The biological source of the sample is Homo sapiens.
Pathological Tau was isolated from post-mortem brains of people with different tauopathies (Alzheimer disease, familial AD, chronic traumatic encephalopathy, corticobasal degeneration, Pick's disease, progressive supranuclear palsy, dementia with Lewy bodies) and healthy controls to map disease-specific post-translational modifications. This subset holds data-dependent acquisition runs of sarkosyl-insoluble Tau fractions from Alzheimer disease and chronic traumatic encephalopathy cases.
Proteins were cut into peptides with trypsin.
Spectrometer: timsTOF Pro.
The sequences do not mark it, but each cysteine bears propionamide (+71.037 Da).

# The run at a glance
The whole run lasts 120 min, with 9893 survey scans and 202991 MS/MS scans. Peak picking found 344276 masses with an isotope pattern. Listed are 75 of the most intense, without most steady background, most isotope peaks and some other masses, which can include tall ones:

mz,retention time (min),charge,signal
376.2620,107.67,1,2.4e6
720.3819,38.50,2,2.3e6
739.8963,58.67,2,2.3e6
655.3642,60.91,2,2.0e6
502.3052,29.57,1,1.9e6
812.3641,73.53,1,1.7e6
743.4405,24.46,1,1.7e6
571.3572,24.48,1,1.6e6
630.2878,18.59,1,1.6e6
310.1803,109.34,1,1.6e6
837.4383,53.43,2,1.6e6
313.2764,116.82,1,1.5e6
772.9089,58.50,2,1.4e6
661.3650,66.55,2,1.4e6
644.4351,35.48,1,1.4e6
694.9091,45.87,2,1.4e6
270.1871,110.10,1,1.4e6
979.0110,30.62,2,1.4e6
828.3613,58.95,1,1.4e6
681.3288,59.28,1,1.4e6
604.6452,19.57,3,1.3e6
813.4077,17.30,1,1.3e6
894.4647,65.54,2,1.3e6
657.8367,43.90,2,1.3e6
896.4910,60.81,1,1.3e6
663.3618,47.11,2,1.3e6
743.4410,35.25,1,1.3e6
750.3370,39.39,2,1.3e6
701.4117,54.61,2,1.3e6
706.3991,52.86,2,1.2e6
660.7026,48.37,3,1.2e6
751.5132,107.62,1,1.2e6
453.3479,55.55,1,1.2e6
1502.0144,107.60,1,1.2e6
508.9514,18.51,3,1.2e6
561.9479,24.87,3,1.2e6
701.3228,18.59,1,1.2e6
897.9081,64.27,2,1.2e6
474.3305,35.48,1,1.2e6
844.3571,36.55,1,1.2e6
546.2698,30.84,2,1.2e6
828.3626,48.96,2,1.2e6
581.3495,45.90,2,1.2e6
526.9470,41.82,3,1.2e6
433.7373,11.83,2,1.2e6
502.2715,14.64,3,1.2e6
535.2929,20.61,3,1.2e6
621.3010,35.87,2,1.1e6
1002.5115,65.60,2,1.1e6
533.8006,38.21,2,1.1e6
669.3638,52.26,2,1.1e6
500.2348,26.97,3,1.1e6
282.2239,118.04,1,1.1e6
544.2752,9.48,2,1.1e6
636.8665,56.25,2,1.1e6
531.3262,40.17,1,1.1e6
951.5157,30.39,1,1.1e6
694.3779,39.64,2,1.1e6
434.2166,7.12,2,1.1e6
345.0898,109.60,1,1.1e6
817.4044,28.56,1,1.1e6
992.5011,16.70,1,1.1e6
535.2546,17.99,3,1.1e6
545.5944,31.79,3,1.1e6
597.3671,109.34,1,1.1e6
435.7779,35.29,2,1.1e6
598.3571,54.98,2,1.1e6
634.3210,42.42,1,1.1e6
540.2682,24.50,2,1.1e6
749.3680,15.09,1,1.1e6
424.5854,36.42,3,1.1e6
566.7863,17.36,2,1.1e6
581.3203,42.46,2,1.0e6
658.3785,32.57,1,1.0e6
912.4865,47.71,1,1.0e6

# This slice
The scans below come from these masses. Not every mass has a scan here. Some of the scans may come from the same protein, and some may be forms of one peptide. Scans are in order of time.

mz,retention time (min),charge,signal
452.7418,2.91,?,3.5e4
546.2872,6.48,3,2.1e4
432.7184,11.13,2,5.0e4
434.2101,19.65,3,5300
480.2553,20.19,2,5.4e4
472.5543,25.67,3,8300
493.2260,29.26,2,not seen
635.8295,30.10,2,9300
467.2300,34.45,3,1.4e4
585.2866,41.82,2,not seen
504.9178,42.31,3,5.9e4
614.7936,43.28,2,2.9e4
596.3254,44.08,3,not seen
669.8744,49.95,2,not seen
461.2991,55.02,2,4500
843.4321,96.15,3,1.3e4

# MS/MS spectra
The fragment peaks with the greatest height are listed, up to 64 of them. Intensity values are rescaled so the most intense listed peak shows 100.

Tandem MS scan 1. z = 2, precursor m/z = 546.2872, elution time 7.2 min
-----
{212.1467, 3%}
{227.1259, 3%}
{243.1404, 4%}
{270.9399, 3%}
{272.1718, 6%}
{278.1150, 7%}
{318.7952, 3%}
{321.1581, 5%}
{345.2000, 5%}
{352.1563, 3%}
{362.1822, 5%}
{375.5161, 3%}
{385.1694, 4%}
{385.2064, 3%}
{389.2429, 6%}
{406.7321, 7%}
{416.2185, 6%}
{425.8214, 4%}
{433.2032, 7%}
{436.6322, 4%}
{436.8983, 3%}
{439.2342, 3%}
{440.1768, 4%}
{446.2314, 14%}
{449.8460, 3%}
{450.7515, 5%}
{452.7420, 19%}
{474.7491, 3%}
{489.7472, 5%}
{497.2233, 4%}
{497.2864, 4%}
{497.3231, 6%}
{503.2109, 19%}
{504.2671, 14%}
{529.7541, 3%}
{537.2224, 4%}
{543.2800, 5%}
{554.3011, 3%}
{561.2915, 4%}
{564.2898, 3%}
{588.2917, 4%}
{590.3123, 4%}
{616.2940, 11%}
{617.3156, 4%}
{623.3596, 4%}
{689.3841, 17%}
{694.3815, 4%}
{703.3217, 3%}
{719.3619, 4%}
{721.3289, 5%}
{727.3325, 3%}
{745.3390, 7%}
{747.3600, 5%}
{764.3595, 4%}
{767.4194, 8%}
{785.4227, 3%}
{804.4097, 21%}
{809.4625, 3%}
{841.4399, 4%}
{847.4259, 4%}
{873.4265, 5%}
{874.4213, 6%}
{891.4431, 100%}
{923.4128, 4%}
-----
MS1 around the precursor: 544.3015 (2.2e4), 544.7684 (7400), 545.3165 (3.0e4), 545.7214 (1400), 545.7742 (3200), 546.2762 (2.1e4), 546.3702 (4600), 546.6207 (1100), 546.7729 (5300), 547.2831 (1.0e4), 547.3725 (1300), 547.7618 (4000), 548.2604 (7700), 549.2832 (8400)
Peaks accounted for:
345.20 → y6(2+)
385.17 → b4-H2O
389.24 → y3
446.23 → y8(2+)
504.27 → y4
588.29 → b6
689.38 → y6
703.32 → b7
804.41 → y7
873.43 → y8-H2O
874.42 → y8-NH3
891.44 → y8
Putative peptide: SISDGKDLEK, probability 0.98
Protein: Prostaglandin reductase 1 (PTGR1, Q14914)

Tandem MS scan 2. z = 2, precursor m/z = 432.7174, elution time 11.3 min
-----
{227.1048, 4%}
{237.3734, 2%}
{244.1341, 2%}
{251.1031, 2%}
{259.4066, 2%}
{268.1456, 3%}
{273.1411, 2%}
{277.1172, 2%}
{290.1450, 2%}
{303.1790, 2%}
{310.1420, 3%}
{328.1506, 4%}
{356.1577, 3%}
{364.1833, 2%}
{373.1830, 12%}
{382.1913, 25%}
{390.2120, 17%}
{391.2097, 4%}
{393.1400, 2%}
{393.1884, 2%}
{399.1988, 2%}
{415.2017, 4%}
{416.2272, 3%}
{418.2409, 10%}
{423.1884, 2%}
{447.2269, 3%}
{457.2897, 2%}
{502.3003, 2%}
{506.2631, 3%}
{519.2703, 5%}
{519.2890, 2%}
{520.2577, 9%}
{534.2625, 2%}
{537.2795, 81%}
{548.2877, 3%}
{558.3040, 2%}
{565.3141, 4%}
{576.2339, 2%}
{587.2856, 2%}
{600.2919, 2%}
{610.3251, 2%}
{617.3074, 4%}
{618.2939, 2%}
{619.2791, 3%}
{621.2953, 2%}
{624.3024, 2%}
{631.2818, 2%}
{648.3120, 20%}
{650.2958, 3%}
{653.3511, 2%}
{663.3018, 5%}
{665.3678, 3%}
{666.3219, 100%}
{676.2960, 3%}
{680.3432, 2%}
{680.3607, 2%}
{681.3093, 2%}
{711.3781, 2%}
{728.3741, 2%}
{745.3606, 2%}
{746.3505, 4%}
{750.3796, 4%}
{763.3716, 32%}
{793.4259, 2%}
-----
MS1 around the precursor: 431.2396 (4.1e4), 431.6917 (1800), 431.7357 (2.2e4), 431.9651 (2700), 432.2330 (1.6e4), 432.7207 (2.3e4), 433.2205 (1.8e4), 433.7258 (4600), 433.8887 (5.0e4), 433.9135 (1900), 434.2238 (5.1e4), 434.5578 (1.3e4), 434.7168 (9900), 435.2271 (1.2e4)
Peaks accounted for:
227.10 → internal-PE
277.12 → internal-EF
303.18 → y2
310.14 → b3-H2O
328.15 → b3
373.18 → y3-NH3
382.19 → y6(2+)
390.21 → y3
519.27 → y4-H2O
520.26 → y4-NH3
537.28 → y4
648.31 → y5-H2O
666.32 → y5
745.36 → y6-H2O
746.35 → y6-NH3
763.37 → y6
Putative peptide: TPEFSQR, probability 0.99
Protein: Glutathione S-transferase LANCL1 (LANCL1, O43813)

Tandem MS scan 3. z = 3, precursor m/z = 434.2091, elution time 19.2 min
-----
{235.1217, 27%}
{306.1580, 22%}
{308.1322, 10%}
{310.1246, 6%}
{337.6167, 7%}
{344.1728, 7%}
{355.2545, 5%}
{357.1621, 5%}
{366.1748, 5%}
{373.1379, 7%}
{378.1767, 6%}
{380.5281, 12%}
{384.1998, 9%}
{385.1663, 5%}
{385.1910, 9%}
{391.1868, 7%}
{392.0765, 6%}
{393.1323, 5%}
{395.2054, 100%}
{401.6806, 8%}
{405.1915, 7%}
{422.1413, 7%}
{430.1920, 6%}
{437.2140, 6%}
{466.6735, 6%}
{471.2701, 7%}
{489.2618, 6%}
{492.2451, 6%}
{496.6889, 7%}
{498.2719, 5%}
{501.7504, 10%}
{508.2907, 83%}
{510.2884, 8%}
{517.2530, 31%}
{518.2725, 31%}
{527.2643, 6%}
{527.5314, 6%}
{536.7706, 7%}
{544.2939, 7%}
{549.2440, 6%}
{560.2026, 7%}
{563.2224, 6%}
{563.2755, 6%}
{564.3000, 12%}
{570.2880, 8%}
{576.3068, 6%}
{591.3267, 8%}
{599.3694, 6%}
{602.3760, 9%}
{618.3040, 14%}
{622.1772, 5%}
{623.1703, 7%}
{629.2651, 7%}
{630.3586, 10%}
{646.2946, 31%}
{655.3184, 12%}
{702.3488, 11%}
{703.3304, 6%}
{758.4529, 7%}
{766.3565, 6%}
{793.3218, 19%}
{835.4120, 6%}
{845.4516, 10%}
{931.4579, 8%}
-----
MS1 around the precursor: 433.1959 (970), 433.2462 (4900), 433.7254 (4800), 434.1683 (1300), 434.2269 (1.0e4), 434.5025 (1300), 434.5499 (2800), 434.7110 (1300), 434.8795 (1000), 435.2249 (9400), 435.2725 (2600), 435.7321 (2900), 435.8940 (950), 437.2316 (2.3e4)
Peaks accounted for:
235.12 → b2
306.16 → b3
378.18 → y3-NH3
395.21 → y3
489.26 → a5
508.29 → y4
517.25 → b5
591.33 → y5-CH4SO
618.30 → a6
629.27 → b6-NH3
646.29 → b6
655.32 → y5
766.36 → y6-H2O
793.32 → b7
Putative peptide: PHAPNEM(+15.99)LYGR, probability 0.99
Protein: Glutathione S-transferase LANCL1 (LANCL1, O43813)

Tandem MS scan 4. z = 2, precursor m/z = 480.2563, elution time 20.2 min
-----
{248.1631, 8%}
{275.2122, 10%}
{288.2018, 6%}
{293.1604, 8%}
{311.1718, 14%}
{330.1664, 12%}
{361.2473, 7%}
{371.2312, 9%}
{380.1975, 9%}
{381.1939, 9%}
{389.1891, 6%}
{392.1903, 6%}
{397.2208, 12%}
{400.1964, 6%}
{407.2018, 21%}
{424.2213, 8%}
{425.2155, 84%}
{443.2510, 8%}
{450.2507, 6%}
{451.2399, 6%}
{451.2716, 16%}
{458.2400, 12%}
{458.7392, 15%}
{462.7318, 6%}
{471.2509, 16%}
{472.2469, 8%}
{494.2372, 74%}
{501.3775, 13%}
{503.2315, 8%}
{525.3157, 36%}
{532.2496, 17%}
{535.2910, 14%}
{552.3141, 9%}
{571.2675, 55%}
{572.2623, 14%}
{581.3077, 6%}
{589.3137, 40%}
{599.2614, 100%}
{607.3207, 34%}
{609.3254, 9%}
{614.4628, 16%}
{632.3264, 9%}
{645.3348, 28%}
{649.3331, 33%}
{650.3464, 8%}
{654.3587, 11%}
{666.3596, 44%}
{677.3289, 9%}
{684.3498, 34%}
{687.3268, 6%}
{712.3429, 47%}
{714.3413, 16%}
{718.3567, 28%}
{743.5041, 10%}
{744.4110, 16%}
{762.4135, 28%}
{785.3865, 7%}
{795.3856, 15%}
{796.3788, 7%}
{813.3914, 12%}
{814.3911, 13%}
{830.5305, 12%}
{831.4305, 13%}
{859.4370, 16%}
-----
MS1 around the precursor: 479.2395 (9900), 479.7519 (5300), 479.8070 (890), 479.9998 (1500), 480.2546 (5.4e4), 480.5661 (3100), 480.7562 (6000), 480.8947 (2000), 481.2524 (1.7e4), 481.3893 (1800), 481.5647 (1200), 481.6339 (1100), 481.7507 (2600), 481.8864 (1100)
Peaks accounted for:
248.16 → y2
293.16 → b3-H2O
311.17 → b3
361.25 → y3
397.22 → a4
407.20 → b4-H2O
425.22 → b4
471.25 → parent-H2O(2+)
503.23 → internal-NCLT
535.29 → y4
571.27 → a5
599.26 → b5
649.33 → y5
684.35 → a6
712.34 → b6
744.41 → y6-H2O
762.41 → y6
795.39 → b7-H2O
796.38 → b7-NH3
813.39 → b7
831.43 → y7
Putative peptide: QS(-18.01)LNCLTK, probability 0.90
Protein: Glutathione S-transferase LANCL1 (LANCL1, O43813)

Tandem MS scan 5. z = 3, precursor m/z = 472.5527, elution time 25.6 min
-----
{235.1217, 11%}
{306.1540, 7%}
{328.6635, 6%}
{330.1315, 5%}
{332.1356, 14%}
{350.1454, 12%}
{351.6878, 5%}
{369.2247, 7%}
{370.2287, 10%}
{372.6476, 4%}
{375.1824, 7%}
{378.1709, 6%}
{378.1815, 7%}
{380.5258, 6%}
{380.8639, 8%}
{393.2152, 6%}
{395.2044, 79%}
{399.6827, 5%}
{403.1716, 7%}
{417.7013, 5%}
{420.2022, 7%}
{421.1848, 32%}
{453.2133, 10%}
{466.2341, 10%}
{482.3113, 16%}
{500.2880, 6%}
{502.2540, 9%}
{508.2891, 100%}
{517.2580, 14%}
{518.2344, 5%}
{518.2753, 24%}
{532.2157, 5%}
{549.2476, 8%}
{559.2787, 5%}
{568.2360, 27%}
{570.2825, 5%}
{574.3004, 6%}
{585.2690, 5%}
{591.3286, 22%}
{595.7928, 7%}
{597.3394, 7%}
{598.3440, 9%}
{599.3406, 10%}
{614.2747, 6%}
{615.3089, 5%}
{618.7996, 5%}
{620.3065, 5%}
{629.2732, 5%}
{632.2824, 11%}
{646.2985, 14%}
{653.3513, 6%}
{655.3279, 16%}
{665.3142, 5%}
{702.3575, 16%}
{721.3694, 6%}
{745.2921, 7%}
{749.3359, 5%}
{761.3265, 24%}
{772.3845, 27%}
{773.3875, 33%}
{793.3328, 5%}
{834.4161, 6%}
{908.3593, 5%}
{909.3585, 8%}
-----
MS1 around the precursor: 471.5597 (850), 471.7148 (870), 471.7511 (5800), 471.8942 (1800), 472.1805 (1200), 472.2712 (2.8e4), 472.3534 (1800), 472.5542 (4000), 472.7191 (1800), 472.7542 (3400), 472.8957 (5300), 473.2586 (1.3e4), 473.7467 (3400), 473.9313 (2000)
Compared with scan 3, this peptide measures about 115.03 Da heavier. The peaks in common include that scan's y3, y4 and y5. Shifted by that mass: that scan's b2 to 350.15 (b3 here), b3 to 421.18 (b4 here), b5 to 632.28 (b6 here), b6 to 761.33 (b7 here), b7 to 908.36 (b8 here).
Peaks accounted for:
235.12 → internal-PH
332.14 → b3-H2O
350.15 → b3
372.65 → b7-NH3(2+)
378.18 → y3-NH3
395.20 → y3
403.17 → b4-H2O
420.20 → internal-HAPN
421.18 → b4
508.29 → y4
518.23 → b5
591.33 → y5-CH4SO
614.27 → b6-H2O
632.28 → b6
646.30 → internal-PHAPNE
655.33 → y5
761.33 → b7
834.42 → y7-CH4SO
908.36 → b8
Putative peptide: DPHAPNEM(+15.99)LYGR, probability 0.99
Protein: Glutathione S-transferase LANCL1 (LANCL1, O43813)

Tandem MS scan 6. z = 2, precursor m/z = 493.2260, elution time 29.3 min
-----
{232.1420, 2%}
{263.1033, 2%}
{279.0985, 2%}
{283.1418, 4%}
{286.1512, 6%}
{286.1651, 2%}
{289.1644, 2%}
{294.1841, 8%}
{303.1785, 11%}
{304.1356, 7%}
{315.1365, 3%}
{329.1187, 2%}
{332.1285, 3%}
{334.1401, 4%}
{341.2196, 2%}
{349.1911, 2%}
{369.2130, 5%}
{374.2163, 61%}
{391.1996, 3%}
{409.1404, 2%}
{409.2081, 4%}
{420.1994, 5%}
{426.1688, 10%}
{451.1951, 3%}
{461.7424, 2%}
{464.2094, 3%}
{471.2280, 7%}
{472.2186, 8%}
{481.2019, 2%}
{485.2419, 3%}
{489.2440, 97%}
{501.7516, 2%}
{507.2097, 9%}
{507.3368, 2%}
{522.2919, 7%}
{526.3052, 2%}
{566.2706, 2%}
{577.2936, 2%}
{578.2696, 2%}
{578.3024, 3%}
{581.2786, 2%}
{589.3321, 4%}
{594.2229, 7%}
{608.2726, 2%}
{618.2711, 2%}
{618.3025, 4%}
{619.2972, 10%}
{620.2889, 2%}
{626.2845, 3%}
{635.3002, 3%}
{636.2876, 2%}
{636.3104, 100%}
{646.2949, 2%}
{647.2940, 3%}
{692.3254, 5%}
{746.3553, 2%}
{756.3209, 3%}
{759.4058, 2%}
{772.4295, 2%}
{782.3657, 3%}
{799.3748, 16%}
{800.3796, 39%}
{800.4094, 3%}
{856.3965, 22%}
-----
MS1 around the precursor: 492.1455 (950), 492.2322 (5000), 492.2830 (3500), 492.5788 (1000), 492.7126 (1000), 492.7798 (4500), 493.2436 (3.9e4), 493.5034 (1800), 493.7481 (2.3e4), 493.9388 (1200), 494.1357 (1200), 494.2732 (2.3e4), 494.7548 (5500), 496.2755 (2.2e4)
Peaks accounted for:
232.14 → y2
263.10 → internal-FD
286.15 → y3-NH3
303.18 → y3
332.13 → b3-H2O
334.14 → internal-FDA
374.22 → y4
426.17 → internal-YFD
471.23 → y5-H2O
472.22 → y5-NH3
489.24 → y5
594.22 → b5-H2O
618.30 → y6-H2O
636.31 → y6
799.37 → y7
856.40 → y8
Putative peptide: EGYFDAAGR, probability 0.99
Protein: Glutathione S-transferase LANCL1 (LANCL1, O43813)

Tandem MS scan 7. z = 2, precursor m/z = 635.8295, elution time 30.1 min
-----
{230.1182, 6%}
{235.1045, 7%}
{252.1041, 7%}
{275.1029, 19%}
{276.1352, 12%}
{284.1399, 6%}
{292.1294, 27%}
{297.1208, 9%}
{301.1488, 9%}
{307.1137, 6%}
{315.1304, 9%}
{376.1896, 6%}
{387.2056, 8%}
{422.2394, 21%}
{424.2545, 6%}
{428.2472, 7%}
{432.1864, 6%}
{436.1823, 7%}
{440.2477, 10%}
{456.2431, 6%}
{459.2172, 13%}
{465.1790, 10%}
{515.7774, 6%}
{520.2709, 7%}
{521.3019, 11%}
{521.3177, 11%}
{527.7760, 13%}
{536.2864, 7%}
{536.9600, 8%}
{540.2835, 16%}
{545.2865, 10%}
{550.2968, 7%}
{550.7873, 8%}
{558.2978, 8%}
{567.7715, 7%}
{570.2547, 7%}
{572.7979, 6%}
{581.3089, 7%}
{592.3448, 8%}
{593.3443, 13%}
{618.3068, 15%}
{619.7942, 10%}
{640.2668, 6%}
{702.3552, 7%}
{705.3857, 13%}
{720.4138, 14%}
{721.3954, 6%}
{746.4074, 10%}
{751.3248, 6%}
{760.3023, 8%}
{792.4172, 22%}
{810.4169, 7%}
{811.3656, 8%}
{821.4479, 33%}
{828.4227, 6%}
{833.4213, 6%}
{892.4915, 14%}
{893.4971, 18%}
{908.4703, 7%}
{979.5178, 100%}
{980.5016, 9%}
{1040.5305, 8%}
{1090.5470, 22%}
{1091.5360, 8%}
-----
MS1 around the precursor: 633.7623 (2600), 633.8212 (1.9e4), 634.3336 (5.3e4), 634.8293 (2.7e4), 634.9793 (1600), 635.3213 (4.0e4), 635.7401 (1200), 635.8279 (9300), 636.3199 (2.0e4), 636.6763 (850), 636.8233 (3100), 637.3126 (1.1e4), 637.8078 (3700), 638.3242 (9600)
Peaks accounted for:
275.10 → b2-NH3
292.13 → b2
301.15 → internal-ATQ
422.24 → y3
432.19 → b4-H2O
521.30 → y4
545.29 → y10-H2O(2+)
592.34 → y5
720.41 → y6
821.45 → y7
892.49 → y8
979.52 → y9
1090.55 → y10-NH3
Putative peptide: YQSATQAVFQK, probability 0.99
Protein: Geranylgeranyl transferase type-2 subunit alpha (RABGGTA, Q92696)

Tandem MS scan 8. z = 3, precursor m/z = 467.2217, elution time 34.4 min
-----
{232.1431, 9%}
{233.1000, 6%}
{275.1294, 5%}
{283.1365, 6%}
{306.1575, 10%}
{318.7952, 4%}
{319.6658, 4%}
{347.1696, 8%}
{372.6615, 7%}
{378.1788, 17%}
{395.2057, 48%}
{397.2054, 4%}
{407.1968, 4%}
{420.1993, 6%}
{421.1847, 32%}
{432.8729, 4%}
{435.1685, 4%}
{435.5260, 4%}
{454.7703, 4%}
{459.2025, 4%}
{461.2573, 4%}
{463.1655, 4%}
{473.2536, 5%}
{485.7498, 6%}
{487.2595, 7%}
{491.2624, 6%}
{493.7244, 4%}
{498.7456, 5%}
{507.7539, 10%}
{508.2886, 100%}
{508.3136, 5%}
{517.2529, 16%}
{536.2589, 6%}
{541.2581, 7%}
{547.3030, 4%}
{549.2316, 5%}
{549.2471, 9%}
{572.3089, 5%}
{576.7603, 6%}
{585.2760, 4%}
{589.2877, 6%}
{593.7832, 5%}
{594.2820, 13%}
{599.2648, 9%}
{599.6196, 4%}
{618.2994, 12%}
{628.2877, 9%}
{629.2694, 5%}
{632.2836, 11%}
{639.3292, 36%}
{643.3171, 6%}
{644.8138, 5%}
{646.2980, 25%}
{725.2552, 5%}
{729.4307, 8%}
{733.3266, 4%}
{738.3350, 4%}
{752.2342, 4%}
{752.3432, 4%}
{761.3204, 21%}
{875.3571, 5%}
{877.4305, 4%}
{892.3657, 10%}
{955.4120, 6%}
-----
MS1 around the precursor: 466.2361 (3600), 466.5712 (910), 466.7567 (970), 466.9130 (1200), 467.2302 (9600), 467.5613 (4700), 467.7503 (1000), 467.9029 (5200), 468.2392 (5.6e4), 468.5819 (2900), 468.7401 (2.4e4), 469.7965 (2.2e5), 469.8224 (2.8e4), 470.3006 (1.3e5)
Against scan 5, the neutral mass is about 15.99 Da lighter. The peaks in common include that scan's b4, b6, b7, y3 and y4. Moved by the same mass: scan 5's b8 to 892.37, y5 to 639.33.
Peaks accounted for:
232.14 → y2
306.16 → internal-PHA
378.18 → y3-NH3
395.21 → y3
420.20 → internal-HAPN
421.18 → b4
491.26 → y4-NH3
508.29 → y4
517.25 → internal-PHAPN
585.28 → y10-H2O(2+)
594.28 → y10(2+)
632.28 → b6
639.33 → y5
646.30 → internal-PHAPNE
733.33 → a7
761.32 → b7
892.37 → b8
Putative peptide: DPHAPNEMLYGR, probability 0.99
Protein: Glutathione S-transferase LANCL1 (LANCL1, O43813)

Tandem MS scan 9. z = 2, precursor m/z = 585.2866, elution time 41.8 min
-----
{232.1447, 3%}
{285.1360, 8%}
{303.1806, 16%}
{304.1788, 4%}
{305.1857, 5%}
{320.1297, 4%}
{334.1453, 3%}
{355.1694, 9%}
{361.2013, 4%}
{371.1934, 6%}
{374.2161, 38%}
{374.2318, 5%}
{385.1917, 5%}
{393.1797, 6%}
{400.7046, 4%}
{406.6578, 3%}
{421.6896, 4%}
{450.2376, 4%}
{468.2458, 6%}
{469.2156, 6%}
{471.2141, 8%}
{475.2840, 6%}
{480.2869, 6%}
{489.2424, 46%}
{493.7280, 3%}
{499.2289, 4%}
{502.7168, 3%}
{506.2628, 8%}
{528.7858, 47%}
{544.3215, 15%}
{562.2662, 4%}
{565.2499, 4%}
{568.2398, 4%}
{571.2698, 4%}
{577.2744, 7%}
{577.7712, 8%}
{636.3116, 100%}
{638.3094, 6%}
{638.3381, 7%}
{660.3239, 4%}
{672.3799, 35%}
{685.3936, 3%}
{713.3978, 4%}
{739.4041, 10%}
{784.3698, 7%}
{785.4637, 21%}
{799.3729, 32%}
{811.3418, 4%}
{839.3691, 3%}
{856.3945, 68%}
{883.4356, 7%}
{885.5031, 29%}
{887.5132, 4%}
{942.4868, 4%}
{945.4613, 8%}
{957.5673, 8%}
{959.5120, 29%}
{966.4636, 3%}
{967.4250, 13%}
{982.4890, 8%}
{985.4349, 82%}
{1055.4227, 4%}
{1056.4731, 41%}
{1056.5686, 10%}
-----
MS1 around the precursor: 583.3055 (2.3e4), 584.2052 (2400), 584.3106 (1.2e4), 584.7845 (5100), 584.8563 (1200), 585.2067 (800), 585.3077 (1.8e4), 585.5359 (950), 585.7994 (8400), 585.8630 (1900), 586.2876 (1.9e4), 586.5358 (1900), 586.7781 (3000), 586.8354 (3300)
Relative to scan 6, this peptide measures about 184.12 Da heavier. Recurring here: scan 6's y2, y3, y4, y5, y6, y7 and y8.
Peaks accounted for:
232.14 → y2
303.18 → y3
371.19 → b4
374.22 → y4
489.24 → y5
636.31 → y6
799.37 → y7
839.37 → y8-NH3
856.39 → y8
967.43 → y9-H2O
985.43 → y9
1056.47 → y10
Putative peptide: LAEGYFDAAGR, probability 0.99
Protein: Glutathione S-transferase LANCL1 (LANCL1, O43813)

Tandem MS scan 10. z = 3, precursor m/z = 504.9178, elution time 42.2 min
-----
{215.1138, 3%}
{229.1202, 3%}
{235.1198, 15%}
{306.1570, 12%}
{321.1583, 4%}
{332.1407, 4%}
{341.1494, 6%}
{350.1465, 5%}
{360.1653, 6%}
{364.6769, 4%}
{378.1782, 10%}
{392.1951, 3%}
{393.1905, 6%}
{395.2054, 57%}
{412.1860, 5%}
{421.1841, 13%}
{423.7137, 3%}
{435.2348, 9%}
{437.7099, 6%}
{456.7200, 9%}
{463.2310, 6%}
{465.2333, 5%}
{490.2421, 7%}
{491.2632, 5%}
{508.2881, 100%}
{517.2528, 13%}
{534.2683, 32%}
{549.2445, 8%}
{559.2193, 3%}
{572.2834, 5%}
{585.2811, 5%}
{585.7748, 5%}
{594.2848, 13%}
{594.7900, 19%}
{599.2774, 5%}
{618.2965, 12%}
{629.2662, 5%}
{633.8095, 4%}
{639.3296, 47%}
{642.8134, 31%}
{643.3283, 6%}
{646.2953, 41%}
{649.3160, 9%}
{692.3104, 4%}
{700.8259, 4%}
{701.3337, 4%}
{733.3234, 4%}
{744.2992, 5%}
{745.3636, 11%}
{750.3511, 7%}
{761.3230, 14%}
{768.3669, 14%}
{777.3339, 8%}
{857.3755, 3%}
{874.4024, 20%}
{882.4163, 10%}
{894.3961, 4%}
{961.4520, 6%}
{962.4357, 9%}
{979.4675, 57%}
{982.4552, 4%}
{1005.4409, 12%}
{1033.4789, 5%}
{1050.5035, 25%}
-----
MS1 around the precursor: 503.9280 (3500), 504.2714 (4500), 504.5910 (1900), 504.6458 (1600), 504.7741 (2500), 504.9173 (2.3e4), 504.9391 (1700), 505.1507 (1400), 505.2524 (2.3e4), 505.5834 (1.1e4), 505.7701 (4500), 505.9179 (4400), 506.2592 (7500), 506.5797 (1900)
Compared with scan 8, this peptide measures about 113.09 Da heavier. Recurring here: scan 8's y3, y4, y5 and y10(2+). Shifted by that mass: that scan's b4 to 534.27 (b5 here), b6 to 745.36 (b7 here), b7 to 874.40 (b8 here), b8 to 1005.44 (b9 here).
Peaks accounted for:
215.11 → y2-NH3
229.12 → b2
235.12 → internal-PH
306.16 → internal-PHA
350.15 → internal-DPH
364.68 → b7-NH3(2+)
378.18 → y3-NH3
395.21 → y3
412.19 → internal-APNE
421.18 → internal-DPHA
435.23 → a4
437.71 → b8(2+)
463.23 → b4
490.24 → y8(2+)
491.26 → y4-NH3
508.29 → y4
517.25 → internal-PHAPN
534.27 → b5
585.28 → y10-H2O(2+)
585.77 → y10-NH3(2+)
594.28 → y10(2+)
594.79 → y10(2+) M+1
633.81 → y11-H2O(2+)
639.33 → y5
642.81 → y11(2+)
646.30 → internal-PHAPNE
745.36 → b7
750.35 → y6-H2O
768.37 → y6
857.38 → b8-NH3
874.40 → b8
882.42 → y7
961.45 → y8-H2O
962.44 → y8-NH3
979.47 → y8
1005.44 → b9
1033.48 → y9-NH3
1050.50 → y9
Putative peptide: IDPHAPNEMLYGR, probability 0.99
Protein: Glutathione S-transferase LANCL1 (LANCL1, O43813)

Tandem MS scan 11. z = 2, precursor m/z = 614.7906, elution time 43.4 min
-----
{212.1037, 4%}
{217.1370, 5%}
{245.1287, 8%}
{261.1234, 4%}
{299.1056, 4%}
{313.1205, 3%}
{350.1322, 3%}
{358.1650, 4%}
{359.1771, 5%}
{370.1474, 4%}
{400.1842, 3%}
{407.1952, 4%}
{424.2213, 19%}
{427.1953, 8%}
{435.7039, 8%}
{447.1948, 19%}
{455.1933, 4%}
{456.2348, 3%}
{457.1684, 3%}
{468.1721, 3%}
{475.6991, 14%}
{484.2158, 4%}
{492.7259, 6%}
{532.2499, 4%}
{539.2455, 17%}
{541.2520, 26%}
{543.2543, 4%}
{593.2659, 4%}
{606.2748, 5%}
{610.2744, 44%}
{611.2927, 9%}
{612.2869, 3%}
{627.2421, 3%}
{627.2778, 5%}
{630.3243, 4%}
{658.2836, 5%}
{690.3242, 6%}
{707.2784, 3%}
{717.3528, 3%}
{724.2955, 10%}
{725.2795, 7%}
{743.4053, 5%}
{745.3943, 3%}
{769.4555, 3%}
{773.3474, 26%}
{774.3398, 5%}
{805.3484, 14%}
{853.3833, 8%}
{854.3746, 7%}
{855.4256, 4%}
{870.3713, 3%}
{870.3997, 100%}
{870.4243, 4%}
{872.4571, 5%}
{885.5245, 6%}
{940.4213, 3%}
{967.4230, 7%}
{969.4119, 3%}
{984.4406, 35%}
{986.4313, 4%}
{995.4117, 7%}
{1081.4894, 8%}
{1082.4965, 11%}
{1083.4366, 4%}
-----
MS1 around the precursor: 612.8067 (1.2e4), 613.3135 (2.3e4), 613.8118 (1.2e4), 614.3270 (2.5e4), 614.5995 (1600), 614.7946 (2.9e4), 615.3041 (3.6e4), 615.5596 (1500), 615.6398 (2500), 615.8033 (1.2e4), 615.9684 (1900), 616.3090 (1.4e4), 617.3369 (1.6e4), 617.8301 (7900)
Peaks accounted for:
212.10 → internal-PN
217.14 → a2
245.13 → b2
261.12 → internal-PY
350.13 → internal-YAD
407.20 → y3-NH3
424.22 → y3
427.20 → y7-NH3(2+)
435.70 → y7(2+)
484.22 → y8-NH3(2+)
492.73 → y8(2+)
532.25 → y9-H2O(2+)
539.25 → y4
541.25 → y9(2+)
543.25 → internal-PNPYA
606.27 → parent-NH3(2+)
658.28 → internal-PNPYAD
690.32 → b6
724.30 → internal-PYADYN
773.35 → y6
805.35 → b7
870.40 → y7
967.42 → y8-NH3
984.44 → y8
1081.49 → y9
Putative peptide: FPNPYADYNK, probability 0.99
Protein: Glutathione S-transferase LANCL1 (LANCL1, O43813)

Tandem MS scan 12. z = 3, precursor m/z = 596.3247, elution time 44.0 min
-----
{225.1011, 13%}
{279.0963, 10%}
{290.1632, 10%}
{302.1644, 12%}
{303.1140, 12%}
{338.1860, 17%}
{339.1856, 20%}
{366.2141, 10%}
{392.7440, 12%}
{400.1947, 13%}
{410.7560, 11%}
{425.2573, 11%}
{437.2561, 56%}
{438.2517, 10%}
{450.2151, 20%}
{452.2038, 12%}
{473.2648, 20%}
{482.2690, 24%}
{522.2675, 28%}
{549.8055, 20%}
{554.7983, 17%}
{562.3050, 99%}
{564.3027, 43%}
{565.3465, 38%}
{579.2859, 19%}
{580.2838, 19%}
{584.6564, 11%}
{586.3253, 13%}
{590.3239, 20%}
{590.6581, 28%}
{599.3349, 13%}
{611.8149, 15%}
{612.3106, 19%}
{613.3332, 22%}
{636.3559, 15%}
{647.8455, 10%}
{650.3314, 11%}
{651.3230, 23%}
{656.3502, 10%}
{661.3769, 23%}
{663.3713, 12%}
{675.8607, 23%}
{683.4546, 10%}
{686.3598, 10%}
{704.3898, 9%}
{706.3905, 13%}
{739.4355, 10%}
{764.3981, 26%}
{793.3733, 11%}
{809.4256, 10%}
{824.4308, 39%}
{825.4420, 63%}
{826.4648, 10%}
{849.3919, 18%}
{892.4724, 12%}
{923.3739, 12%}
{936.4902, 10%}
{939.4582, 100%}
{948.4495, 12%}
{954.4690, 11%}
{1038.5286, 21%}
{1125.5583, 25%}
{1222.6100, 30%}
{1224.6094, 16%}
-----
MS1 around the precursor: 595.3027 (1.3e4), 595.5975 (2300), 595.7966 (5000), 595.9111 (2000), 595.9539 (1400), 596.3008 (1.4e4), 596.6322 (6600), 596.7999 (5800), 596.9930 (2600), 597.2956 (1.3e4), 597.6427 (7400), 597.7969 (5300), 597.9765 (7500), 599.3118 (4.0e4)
Peaks accounted for:
225.10 → b2
279.10 → internal-DY
303.11 → internal-CQ
338.19 → b3
366.21 → b7-H2O(2+)
437.26 → b4
473.26 → b9-H2O(2+)
482.27 → b9(2+)
554.80 → b10-H2O(2+)
562.31 → y4
565.35 → b5
590.32 → parent-H2O(3+)
590.66 → parent-NH3(3+)
611.81 → y10(2+)
613.33 → b11(2+)
661.38 → y5
675.86 → y11(2+)
764.40 → b13(2+)
824.43 → y6
825.44 → y14(2+)
939.46 → y7
1038.53 → y8
1125.56 → y9
1222.61 → y10
Putative peptide: HSLVKPSVDYVCQLK, probability 0.99
Protein: Glutathione S-transferase LANCL1 (LANCL1, O43813)

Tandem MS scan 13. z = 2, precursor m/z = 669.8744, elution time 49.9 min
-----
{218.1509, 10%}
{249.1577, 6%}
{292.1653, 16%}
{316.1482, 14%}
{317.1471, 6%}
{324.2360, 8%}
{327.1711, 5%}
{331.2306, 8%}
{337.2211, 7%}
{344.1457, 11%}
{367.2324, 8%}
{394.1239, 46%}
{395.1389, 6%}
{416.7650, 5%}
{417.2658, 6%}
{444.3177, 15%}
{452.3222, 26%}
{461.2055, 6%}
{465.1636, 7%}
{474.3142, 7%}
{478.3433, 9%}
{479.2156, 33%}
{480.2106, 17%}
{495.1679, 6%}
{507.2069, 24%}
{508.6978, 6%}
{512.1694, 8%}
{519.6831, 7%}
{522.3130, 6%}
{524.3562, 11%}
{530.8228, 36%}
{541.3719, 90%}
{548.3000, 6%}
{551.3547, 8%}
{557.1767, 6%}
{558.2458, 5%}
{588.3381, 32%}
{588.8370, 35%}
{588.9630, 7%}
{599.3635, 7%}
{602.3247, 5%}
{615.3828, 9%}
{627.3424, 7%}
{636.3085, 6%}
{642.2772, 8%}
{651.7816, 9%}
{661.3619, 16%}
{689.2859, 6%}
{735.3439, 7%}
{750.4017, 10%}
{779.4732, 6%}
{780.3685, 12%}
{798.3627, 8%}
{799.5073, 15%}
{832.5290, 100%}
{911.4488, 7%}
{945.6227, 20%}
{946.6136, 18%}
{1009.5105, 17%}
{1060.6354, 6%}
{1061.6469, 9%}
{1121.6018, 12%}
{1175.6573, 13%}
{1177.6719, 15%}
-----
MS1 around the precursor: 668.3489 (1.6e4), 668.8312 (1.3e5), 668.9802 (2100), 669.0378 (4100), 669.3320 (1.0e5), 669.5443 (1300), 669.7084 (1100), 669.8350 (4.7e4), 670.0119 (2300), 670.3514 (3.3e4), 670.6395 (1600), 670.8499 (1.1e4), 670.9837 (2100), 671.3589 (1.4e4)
Peaks accounted for:
218.15 → y2
292.17 → internal-YK
331.23 → y3
344.15 → internal-N(+0.98)DI
394.12 → b3
416.77 → y7(2+)
444.32 → y4
452.32 → internal-KPLL
479.22 → a4
507.21 → b4
522.31 → y9-NH3(2+)
530.82 → y9(2+)
541.37 → y5
588.34 → y10(2+)
588.84 → y10(2+) M+1
661.36 → parent-NH3(2+)
780.37 → b6-H2O
798.36 → b6
832.53 → y7
945.62 → y8
1060.64 → y9
1121.60 → b9
1175.66 → y10
Putative peptide: YN(+0.98)DIYKPLLAK, probability 0.99
Protein: Nucleosome assembly protein 1-like 5 (NAP1L5, Q96NT1)

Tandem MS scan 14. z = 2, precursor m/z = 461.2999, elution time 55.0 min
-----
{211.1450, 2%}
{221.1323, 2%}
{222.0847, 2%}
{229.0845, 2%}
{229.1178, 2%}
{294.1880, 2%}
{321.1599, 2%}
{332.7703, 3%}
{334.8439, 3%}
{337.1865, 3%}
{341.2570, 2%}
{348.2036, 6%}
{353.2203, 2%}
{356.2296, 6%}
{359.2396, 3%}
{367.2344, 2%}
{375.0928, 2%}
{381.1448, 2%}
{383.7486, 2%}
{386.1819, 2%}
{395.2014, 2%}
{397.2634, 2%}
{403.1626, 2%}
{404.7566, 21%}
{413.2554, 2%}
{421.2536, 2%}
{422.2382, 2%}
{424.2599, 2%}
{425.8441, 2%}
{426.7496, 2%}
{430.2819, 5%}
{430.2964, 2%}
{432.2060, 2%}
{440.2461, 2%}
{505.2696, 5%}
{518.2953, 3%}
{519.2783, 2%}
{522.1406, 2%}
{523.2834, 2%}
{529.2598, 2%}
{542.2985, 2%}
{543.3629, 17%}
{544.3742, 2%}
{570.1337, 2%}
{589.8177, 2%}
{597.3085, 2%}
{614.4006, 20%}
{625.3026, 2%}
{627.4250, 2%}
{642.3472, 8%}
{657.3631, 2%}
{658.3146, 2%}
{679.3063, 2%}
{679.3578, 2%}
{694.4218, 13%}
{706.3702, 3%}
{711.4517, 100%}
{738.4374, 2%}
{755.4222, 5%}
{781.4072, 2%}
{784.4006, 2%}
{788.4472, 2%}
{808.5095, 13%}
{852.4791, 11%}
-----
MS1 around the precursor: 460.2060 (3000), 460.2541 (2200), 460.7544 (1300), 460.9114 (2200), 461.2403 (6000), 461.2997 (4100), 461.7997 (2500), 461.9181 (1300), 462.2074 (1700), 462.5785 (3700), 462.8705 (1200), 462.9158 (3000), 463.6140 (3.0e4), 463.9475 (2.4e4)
Peaks accounted for:
211.15 → b2
353.22 → internal-PALA
356.23 → y7(2+)
359.24 → y3
404.76 → y8(2+)
413.26 → y4-NH3
424.26 → internal-PALAA
430.28 → y4
543.36 → y5
614.40 → y6
694.42 → y7-NH3
711.45 → y7
808.51 → y8
Putative peptide: LPPALAALR, probability 0.99
Protein: Geranylgeranyl transferase type-2 subunit alpha (RABGGTA, Q92696)

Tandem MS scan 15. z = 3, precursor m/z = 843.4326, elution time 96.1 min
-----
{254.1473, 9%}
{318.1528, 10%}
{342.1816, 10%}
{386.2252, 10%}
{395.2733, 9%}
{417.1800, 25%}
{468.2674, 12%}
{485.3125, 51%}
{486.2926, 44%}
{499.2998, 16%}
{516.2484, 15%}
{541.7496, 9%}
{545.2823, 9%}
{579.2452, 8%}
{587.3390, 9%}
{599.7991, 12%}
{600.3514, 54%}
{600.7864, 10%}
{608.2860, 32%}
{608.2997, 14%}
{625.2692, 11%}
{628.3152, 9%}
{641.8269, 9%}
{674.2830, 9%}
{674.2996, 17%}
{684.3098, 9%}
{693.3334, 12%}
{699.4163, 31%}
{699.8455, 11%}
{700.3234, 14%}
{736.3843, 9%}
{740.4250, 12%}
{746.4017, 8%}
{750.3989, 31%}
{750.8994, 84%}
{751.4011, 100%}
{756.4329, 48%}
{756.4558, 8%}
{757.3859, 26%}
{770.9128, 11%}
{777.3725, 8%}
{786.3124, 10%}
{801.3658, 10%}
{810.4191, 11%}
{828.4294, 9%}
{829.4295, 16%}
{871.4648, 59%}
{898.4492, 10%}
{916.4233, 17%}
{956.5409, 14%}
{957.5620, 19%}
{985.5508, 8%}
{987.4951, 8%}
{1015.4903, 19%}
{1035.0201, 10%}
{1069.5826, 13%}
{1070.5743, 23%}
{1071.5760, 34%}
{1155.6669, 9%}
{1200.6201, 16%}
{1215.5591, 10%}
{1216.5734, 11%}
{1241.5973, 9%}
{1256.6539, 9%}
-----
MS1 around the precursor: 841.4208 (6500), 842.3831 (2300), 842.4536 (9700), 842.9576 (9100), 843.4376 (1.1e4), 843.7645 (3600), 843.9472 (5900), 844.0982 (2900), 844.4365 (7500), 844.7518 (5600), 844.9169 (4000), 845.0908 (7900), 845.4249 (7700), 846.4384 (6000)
Peaks accounted for:
417.18 → b3
499.30 → y4
516.25 → b4
600.35 → y5
699.42 → y6
756.43 → y7
757.39 → b6
810.42 → b7-H2O
828.43 → b7
871.46 → y8
1071.58 → y10
1200.62 → y11
1215.56 → b11
Putative peptide: CLEVLQASDNAIESLDGVTNLPR, probability 0.99
Protein: Geranylgeranyl transferase type-2 subunit alpha (RABGGTA, Q92696)

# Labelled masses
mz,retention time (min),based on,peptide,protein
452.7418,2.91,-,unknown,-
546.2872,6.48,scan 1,SISDGKDLEK,PTGR1
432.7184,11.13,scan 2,TPEFSQR,LANCL1
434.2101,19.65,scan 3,PHAPNEM(+15.99)LYGR,LANCL1
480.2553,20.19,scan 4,QS(-18.01)LNCLTK,LANCL1
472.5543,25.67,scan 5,DPHAPNEM(+15.99)LYGR,LANCL1
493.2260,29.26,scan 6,EGYFDAAGR,LANCL1
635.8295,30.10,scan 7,YQSATQAVFQK,RABGGTA
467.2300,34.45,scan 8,DPHAPNEMLYGR,LANCL1
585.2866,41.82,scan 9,LAEGYFDAAGR,LANCL1
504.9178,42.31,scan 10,IDPHAPNEMLYGR,LANCL1
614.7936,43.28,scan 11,FPNPYADYNK,LANCL1
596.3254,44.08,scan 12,HSLVKPSVDYVCQLK,LANCL1
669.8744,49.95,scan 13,YN(+0.98)DIYKPLLAK,NAP1L5
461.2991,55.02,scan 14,LPPALAALR,RABGGTA
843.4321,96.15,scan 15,CLEVLQASDNAIESLDGVTNLPR,RABGGTA

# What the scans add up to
- Scans 2, 3, 4, 5, 6, 8, 9, 10, 11 and 12: 9 peptides of Glutathione S-transferase LANCL1 (LANCL1, O43813). These scans cover residues 6-15, 17-27, 29-35, 94-101, 143-155 and 241-255 of its 399 residues.
- Scans 7, 14 and 15: 3 peptides of Geranylgeranyl transferase type-2 subunit alpha (RABGGTA, Q92696). These scans cover residues 28-38 and 478-509 of its 567 residues.